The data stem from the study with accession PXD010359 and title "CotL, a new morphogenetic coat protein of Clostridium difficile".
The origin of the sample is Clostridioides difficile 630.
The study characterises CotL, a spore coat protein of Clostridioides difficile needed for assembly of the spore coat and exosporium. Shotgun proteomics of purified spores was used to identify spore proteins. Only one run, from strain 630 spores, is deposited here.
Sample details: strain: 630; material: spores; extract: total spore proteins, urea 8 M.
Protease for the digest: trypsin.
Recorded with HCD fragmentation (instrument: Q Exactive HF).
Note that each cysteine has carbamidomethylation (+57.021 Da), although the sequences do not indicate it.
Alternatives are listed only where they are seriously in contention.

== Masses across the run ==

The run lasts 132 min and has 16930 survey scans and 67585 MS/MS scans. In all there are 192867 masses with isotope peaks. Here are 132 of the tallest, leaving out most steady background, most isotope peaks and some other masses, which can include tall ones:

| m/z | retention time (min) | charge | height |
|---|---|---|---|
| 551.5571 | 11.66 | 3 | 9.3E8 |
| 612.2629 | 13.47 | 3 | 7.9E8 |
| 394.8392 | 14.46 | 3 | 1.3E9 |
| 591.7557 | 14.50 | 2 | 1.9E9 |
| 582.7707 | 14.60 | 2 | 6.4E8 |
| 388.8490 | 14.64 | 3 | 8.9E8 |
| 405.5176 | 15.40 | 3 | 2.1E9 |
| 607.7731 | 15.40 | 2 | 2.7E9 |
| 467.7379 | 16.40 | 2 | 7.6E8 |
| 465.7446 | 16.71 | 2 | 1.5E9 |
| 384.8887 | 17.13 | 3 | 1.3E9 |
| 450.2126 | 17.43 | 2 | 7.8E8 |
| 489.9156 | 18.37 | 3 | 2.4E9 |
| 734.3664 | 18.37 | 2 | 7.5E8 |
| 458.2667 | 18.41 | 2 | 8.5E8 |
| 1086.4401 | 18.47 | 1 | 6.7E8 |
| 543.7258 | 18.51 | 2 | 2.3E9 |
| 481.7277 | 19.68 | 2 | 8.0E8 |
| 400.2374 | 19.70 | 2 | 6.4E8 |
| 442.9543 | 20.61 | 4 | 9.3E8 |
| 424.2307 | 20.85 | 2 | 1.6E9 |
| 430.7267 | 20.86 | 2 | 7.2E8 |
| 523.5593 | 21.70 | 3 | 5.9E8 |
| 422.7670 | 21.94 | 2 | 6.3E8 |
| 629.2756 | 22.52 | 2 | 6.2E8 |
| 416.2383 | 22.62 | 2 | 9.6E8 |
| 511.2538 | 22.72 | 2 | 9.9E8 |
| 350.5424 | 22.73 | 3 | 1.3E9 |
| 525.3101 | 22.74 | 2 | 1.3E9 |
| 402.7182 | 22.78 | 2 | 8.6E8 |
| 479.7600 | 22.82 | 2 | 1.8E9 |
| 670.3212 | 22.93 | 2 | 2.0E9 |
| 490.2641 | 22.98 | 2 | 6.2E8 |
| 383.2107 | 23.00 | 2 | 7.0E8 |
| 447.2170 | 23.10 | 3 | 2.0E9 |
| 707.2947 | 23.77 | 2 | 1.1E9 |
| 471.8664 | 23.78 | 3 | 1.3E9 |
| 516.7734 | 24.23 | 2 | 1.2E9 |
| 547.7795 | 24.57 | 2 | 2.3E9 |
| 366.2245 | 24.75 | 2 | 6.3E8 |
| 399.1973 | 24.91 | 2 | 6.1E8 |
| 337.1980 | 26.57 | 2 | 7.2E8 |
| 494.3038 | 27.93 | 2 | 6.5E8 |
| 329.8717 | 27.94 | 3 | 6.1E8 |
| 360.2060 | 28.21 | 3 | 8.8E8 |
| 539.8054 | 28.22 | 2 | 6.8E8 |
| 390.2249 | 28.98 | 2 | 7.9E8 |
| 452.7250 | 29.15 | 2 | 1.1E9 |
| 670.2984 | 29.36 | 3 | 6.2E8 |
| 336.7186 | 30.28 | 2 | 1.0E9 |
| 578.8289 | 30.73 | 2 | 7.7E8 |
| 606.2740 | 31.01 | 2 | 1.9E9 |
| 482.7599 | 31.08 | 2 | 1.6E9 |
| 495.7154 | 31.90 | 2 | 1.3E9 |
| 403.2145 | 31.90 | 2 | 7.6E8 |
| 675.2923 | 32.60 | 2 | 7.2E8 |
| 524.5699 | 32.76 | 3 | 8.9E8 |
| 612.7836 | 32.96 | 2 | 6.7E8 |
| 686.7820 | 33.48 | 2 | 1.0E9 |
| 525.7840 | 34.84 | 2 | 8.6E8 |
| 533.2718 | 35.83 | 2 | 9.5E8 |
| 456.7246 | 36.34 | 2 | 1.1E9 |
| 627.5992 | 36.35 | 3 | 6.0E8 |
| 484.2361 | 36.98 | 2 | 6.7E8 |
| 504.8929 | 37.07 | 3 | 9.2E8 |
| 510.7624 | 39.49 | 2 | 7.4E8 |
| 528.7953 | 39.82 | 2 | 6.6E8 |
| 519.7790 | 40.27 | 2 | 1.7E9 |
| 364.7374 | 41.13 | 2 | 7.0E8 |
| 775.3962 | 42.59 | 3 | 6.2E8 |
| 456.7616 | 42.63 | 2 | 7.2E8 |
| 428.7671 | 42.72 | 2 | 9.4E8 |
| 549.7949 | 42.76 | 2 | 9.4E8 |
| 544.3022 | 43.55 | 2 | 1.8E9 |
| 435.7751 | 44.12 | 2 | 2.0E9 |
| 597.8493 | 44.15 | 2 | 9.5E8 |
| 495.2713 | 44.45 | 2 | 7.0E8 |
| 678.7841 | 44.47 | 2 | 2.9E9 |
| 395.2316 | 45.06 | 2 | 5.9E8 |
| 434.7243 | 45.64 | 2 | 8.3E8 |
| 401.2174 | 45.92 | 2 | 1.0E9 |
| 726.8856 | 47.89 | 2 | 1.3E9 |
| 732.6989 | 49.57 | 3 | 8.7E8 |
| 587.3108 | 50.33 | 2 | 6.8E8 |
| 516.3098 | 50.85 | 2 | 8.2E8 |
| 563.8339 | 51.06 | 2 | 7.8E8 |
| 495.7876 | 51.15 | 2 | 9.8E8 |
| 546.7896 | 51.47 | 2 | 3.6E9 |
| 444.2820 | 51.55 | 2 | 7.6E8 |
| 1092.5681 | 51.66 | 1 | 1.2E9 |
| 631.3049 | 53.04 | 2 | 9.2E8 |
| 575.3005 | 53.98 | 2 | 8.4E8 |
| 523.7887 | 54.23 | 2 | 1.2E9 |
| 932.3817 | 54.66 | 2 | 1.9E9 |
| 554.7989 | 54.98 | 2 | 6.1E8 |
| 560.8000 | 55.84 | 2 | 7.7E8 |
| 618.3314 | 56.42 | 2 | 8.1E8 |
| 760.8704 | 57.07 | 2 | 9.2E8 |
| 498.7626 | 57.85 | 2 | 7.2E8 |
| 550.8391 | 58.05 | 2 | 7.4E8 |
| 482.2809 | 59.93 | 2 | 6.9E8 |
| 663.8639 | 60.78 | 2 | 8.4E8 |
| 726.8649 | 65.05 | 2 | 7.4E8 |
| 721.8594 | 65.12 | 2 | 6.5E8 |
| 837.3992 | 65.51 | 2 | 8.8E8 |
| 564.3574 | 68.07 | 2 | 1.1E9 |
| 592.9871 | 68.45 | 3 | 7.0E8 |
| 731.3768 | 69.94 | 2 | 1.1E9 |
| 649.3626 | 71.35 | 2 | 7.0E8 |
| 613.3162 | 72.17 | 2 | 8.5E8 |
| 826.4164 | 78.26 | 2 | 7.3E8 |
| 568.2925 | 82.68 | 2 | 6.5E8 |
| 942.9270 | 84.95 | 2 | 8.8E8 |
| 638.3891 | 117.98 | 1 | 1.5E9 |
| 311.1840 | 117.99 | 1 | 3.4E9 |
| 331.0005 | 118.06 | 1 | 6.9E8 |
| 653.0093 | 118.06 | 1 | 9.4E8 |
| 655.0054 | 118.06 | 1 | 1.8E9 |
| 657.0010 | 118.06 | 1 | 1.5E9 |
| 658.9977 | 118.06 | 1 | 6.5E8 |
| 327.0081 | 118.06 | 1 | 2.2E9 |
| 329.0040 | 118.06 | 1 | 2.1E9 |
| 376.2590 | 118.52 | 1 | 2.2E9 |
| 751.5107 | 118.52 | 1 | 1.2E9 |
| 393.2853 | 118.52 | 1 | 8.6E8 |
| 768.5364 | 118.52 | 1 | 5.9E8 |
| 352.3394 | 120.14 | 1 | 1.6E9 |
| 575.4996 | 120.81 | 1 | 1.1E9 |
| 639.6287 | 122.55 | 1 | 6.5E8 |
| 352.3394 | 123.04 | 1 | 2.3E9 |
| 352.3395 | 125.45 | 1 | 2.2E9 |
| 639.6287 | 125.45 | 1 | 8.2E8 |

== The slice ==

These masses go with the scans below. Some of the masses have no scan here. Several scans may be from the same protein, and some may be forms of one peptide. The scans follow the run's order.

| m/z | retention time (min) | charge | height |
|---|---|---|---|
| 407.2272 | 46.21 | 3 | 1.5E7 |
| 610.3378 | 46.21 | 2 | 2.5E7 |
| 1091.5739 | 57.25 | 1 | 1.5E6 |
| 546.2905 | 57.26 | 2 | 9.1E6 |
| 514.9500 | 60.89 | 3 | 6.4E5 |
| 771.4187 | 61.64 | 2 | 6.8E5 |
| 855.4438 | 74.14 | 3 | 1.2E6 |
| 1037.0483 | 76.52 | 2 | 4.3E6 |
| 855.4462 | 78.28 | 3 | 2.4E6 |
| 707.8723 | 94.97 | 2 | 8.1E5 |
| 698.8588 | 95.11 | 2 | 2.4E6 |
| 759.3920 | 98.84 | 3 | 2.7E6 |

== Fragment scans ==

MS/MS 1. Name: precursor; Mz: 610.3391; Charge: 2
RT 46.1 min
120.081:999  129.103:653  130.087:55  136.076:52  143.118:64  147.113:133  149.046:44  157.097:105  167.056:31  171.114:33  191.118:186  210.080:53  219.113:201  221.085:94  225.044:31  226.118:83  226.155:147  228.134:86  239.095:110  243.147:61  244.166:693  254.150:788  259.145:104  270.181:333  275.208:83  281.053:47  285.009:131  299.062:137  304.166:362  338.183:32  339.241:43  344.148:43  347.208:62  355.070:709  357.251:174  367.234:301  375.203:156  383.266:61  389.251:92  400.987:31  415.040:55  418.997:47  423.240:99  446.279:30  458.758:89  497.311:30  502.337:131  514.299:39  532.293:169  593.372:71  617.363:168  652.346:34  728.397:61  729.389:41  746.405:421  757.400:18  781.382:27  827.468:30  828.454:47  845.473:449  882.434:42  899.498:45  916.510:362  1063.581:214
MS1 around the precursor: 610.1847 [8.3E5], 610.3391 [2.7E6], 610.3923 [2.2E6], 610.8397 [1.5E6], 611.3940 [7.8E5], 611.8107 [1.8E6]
Putative peptide: GVFAVEDLNKK (very strong, 99%)
Assigned peaks: 147.11: y1, 275.21: y2, 389.25: y3, 502.34: y4, 617.36: y5, 746.41: y6, 845.47: y7, 423.24: y7++, 916.51: y8, 458.76: y8++, 1063.58: y9, 532.29: y9++, 157.10: b2, 304.17: b3, 375.20: b4, 130.09: y1-NH3, 728.40: y6-H2O, 827.47: y7-H2O, 828.45: y7-NH3, 129.10: a2, 347.21: a4, 143.12: internal AV-CO, 171.11: internal AV, 191.12: internal FA-CO, 219.11: internal FA, 228.13: internal LN, 243.15: internal NK, 344.15: internal VED, 120.08: F immonium

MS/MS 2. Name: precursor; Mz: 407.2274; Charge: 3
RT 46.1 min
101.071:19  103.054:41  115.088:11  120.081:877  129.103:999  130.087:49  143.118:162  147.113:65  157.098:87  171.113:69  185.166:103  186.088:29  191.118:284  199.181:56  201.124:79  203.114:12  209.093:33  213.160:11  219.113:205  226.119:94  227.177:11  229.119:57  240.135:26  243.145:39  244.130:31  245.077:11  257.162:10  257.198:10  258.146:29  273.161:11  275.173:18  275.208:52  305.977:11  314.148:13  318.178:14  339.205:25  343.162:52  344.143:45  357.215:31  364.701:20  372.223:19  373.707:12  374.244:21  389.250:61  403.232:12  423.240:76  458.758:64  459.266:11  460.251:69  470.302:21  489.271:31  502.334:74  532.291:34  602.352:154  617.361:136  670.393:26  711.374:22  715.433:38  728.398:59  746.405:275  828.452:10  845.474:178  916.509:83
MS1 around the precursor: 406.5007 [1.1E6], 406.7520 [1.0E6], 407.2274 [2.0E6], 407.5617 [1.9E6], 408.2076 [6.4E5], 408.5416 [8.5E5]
The same neutral mass as scan 1, at another charge and at about the same time. Shared peaks include scan 1's y4, y5, y6, y7, y7++, y8, y8++ and y9++.
Putative peptide: GVFAVEDLNKK (very strong, 99%)
Assigned peaks: 147.11: y1, 275.21: y2, 389.25: y3, 502.33: y4, 617.36: y5, 746.41: y6, 373.71: y6++, 845.47: y7, 423.24: y7++, 916.51: y8, 458.76: y8++, 532.29: y9++, 157.10: b2, 130.09: y1-NH3, 257.20: y2-H2O, 372.22: y3-NH3, 728.40: y6-H2O, 364.70: y6-H2O++, 828.45: y7-NH3, 129.10: a2, 143.12: internal AV-CO, 171.11: internal AV, 191.12: internal FA-CO, 201.12: internal VE-CO, 219.11: internal FA, 229.12: internal VE, 243.15: internal NK, 245.08: internal ED, 343.16: internal DLN, 344.14: internal VED, 120.08: F immonium

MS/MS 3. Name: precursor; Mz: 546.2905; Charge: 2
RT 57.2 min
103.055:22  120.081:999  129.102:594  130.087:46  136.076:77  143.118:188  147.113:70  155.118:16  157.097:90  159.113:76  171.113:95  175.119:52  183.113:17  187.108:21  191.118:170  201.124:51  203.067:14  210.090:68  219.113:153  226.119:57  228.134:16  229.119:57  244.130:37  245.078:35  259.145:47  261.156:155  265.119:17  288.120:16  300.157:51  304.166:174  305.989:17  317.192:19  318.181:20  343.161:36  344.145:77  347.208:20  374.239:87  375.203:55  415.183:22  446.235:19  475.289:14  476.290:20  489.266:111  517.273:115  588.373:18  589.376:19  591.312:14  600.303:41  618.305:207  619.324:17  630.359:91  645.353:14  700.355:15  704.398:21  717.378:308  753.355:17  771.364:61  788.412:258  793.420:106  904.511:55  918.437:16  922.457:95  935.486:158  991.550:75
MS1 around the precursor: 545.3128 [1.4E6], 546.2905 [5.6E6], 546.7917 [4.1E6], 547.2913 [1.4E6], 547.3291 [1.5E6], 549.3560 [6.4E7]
Relative to scan 2, this peptide measures about 128.09 Da lighter. Recurring here: scan 2's b2 and y1. Moved by the same mass: scan 2's y3 to 261.16 (y2 here), y4 to 374.24 (y3 here), y5 to 489.27 (y4 here), y6 to 618.31 (y5 here), y7 to 717.38 (y6 here).
Putative peptide: GVFAVEDLNK (very strong, 99%)
Assigned peaks: 147.11: y1, 261.16: y2, 374.24: y3, 489.27: y4, 618.31: y5, 717.38: y6, 788.41: y7, 935.49: y8, 157.10: b2, 304.17: b3, 375.20: b4, 130.09: y1-NH3, 244.13: y2-NH3, 600.30: y5-H2O, 700.36: y6-NH3, 129.10: a2, 347.21: a4, 143.12: internal AV-CO, 171.11: internal AV, 191.12: internal FA-CO, 201.12: internal VE-CO, 219.11: internal FA, 228.13: internal LN, 229.12: internal VE, 245.08: internal ED, 300.16: internal AVE, 318.18: internal VFA, 343.16: internal DLN, 344.15: internal VED, 415.18: internal AVED, 120.08: F immonium

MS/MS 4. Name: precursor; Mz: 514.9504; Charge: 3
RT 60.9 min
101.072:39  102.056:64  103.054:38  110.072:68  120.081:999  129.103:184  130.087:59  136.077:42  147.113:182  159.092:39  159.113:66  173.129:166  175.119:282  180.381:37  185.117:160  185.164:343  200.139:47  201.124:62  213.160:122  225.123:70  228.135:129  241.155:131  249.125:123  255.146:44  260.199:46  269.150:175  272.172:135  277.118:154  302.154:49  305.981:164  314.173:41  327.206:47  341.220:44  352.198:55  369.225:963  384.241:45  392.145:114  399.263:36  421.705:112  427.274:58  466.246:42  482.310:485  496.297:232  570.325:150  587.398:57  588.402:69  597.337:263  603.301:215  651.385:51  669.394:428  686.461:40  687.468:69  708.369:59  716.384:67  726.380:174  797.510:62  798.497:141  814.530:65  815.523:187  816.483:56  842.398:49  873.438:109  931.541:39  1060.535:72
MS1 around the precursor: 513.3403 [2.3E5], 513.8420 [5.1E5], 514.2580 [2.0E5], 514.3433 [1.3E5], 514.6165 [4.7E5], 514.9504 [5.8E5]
Putative peptide: KQIEAVFEDIPPR picked at isotope +1 (very strong, 99%)
Assigned peaks: 175.12: y1, 272.17: y2, 369.23: y3, 185.12: y3++, 482.31: y4, 597.34: y5, 726.38: y6, 570.33: b5, 669.39: b6, 1060.54: b9, 255.15: y2-NH3, 352.20: y3-NH3, 708.37: y6-H2O, 651.39: b6-H2O, 249.13: internal FE-CO, 277.12: internal FE, 314.17: internal IEA, 392.15: internal FED, 101.07: Q immonium, 102.06: E immonium, 120.08: F immonium

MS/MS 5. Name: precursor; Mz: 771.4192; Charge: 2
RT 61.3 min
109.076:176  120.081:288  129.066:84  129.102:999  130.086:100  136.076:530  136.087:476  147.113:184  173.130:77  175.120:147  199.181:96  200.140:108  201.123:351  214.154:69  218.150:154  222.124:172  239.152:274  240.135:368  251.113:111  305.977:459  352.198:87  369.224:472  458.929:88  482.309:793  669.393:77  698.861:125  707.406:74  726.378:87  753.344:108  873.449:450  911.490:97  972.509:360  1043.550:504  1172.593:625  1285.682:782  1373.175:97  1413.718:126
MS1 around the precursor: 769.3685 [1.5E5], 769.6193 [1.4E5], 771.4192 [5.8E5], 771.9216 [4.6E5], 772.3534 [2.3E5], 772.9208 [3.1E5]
Putative peptide: KQIEAVFEDIPPR (very strong, 99%)
Assigned peaks: 175.12: y1, 369.22: y3, 482.31: y4, 726.38: y6, 873.45: y7, 972.51: y8, 1043.55: y9, 1172.59: y10, 1285.68: y11, 1413.72: y12, 669.39: b6, 352.20: y3-NH3, 698.86: y12-NH3++, 239.15: b2-H2O, 240.14: b2-NH3, 120.08: F immonium

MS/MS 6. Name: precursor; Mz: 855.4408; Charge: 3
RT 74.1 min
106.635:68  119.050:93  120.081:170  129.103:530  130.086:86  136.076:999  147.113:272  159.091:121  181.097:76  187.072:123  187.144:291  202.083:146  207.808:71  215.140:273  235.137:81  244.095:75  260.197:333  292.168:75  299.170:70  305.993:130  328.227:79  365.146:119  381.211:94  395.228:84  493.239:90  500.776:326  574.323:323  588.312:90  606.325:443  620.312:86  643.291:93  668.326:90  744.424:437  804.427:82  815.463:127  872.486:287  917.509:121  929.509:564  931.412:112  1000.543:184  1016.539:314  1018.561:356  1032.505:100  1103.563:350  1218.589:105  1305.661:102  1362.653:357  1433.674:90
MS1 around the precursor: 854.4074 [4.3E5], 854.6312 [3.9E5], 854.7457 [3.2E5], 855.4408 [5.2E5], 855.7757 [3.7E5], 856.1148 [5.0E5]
Putative peptide: SNYKIPTLTIAGSDSSGGAGIQADLK (very strong, 99%)
Assigned peaks: 147.11: y1, 260.20: y2, 574.32: y5, 744.42: y7, 815.46: y8, 872.49: y9, 929.51: y10, 1016.54: y11, 1103.56: y12, 1218.59: y13, 1362.65: y15, 1433.67: y16, 202.08: b2, 365.15: b3, 493.24: b4, 606.33: b5, 804.43: b7, 917.51: b8, 1018.56: b9, 129.10: y1-H2O, 130.09: y1-NH3, 588.31: b5-H2O, 1000.54: b9-H2O, 500.78: b9-H2O++, 187.07: internal AD, 187.14: internal TL-CO, 215.14: internal TL, 292.17: internal YK, 299.17: internal GIQ, 136.08: Y immonium

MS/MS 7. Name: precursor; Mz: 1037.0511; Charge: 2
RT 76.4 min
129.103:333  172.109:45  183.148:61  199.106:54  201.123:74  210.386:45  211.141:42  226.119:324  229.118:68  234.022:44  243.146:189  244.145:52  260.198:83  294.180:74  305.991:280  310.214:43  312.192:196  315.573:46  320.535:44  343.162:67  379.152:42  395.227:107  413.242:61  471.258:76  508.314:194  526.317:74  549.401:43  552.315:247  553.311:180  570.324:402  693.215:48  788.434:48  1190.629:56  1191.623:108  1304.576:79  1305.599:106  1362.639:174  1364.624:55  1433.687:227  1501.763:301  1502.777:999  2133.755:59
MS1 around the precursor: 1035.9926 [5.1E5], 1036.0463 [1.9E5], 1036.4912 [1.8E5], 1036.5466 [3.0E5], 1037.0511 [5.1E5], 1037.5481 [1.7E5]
Putative peptide: IPTLTIAGSDSSGGAGIQADLK picked at isotope +1 (strong, 90%)
Assigned peaks: 260.20: y2, 1362.64: y15, 1433.69: y16, 211.14: b2, 312.19: b3, 526.32: b5, 129.10: y1-H2O, 294.18: b3-H2O, 508.31: b5-H2O, 183.15: a2

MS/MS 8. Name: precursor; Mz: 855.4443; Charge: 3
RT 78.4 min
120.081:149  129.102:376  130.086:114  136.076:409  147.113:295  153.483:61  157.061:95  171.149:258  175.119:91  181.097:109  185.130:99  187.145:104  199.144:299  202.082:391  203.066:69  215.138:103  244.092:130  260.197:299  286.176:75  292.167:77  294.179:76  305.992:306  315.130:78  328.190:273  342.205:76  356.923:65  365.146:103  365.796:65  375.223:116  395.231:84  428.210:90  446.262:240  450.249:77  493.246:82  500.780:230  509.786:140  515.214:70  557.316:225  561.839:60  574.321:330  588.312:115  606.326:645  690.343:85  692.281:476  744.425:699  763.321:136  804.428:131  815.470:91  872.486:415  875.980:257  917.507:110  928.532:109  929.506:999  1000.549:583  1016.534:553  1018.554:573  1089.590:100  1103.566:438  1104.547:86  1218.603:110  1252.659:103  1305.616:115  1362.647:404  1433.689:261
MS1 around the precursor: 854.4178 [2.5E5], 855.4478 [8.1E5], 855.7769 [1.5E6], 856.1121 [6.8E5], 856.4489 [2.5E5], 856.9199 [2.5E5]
Same precursor as scan 6, but 4 min later. Shared peaks include scan 6's y8, y9, y10, y11, y12, y13, y15 and y16.
Putative peptide: SNYKIPTLTIAGSDSSGGAGIQADLK (very strong, 99%)
Assigned peaks: 147.11: y1, 260.20: y2, 375.22: y3, 446.26: y4, 574.32: y5, 744.43: y7, 815.47: y8, 872.49: y9, 929.51: y10, 1016.53: y11, 1103.57: y12, 1218.60: y13, 1305.62: y14, 1362.65: y15, 1433.69: y16, 202.08: b2, 365.15: b3, 493.25: b4, 606.33: b5, 804.43: b7, 917.51: b8, 1018.55: b9, 509.79: b9++, 129.10: y1-H2O, 130.09: y1-NH3, 588.31: b5-H2O, 450.25: b8-H2O++, 1000.55: b9-H2O, 500.78: b9-H2O++, 557.32: b10-H2O++, 185.13: internal IA, 187.15: internal TL-CO, 203.07: internal SD, 215.14: internal TL, 286.18: internal TIA, 292.17: internal YK, 315.13: internal QAD, 136.08: Y immonium

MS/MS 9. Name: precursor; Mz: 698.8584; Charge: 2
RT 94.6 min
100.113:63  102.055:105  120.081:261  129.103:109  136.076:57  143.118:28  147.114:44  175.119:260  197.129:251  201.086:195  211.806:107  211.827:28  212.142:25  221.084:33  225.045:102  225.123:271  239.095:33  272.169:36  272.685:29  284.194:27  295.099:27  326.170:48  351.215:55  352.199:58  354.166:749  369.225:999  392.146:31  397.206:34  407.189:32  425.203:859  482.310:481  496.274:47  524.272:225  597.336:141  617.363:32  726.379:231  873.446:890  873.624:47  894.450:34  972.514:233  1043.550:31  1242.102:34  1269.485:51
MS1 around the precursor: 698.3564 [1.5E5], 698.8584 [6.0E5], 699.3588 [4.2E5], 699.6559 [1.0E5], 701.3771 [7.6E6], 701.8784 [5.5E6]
Relative to scan 5, this peptide measures about 145.12 Da lighter. Recurring here: scan 5's y1, y3, y4, y6, y7, y8 and y9. Shifted by that mass: that scan's b6 to 524.27 (b5 here).
Putative peptide: (-17.03)-QIEAVFEDIPPR (very strong, 99%)
Assigned peaks: 175.12: y1, 272.17: y2, 369.23: y3, 482.31: y4, 597.34: y5, 726.38: y6, 873.45: y7, 972.51: y8, 1043.55: y9, 225.12: b2, 354.17: b3, 425.20: b4, 524.27: b5, 351.22: y3-H2O, 352.20: y3-NH3, 407.19: b4-H2O, 197.13: a2, 326.17: a3, 397.21: a4, 496.27: a5, 201.09: internal EA, 392.15: internal FED, 102.06: E immonium, 120.08: F immonium

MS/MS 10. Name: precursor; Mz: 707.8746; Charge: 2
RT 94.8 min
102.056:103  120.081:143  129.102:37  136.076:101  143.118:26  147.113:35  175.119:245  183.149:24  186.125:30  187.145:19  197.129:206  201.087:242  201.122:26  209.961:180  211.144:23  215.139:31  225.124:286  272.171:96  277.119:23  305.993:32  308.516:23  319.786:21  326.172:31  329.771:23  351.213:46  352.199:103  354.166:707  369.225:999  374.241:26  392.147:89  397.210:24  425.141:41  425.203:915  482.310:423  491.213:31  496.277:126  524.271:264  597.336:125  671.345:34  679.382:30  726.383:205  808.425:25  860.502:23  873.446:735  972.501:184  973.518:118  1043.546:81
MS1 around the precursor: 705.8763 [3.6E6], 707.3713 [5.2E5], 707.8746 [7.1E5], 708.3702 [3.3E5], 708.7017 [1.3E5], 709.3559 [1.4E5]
Putative peptide: QIEAVFEDIPPR picked at isotope +1 (very strong, 98%)
Assigned peaks: 175.12: y1, 272.17: y2, 369.23: y3, 482.31: y4, 597.34: y5, 726.38: y6, 873.45: y7, 1043.55: y9, 351.21: y3-H2O, 352.20: y3-NH3, 225.12: b2-NH3, 354.17: b3-NH3, 425.20: b4-NH3, 524.27: b5-NH3, 671.35: b6-NH3, 183.15: internal IP-CO, 201.09: internal EA, 211.14: internal IP, 277.12: internal FE, 326.17: internal DIP, 392.15: internal FED, 491.21: internal VFED, 102.06: E immonium, 120.08: F immonium

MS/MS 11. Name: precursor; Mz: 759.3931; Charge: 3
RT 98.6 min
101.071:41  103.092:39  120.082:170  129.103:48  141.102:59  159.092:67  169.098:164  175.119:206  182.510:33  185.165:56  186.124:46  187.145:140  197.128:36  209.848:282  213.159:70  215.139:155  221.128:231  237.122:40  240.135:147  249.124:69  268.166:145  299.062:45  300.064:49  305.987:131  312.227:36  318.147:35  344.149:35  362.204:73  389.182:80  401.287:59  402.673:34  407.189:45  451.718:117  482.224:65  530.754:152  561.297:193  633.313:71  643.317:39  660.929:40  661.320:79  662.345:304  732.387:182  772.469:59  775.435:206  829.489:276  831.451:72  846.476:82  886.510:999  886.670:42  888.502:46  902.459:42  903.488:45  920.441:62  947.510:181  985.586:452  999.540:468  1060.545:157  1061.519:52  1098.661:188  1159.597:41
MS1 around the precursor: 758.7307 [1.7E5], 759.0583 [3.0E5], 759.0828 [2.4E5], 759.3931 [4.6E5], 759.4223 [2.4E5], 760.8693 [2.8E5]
Putative peptide: TFSAIGTYGMSVITAITAQNTK picked at isotope +1 (strong, 90%)
Assigned peaks: 362.20: y3, 561.30: y5, 662.35: y6, 775.44: y7, 846.48: y8, 947.51: y9, 249.12: b2, 407.19: b4, 129.10: y1-H2O, 237.12: y4-NH3++, 318.15: b3-H2O, 389.18: b4-H2O, 221.13: a2, 101.07: Q immonium, 120.08: F immonium

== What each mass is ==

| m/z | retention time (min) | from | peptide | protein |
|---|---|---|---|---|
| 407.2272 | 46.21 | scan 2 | GVFAVEDLNKK | thiD |
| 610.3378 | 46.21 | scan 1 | GVFAVEDLNKK | thiD |
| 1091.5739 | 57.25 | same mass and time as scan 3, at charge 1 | GVFAVEDLNK | thiD |
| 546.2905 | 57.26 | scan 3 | GVFAVEDLNK | thiD |
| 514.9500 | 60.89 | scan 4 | KQIEAVFEDIPPR picked at isotope +1 | thiD |
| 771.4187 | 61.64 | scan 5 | KQIEAVFEDIPPR | thiD |
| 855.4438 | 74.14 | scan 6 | SNYKIPTLTIAGSDSSGGAGIQADLK | thiD |
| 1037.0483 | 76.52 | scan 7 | IPTLTIAGSDSSGGAGIQADLK picked at isotope +1 | thiD |
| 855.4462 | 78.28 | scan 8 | SNYKIPTLTIAGSDSSGGAGIQADLK | thiD |
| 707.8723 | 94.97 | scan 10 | QIEAVFEDIPPR picked at isotope +1 | thiD |
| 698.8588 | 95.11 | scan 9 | (-17.03)-QIEAVFEDIPPR | thiD |
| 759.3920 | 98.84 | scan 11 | TFSAIGTYGMSVITAITAQNTK picked at isotope +1 | thiD |

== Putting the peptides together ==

- Scans 1, 2, 3, 4, 5, 6, 7, 8, 9, 10 and 11: 7 peptides of Hydroxymethylpyrimidine/phosphomethylpyrimidine kinase (thiD, Q186F5). These scans cover residues 2-60 and 64-76 of its 264 residues.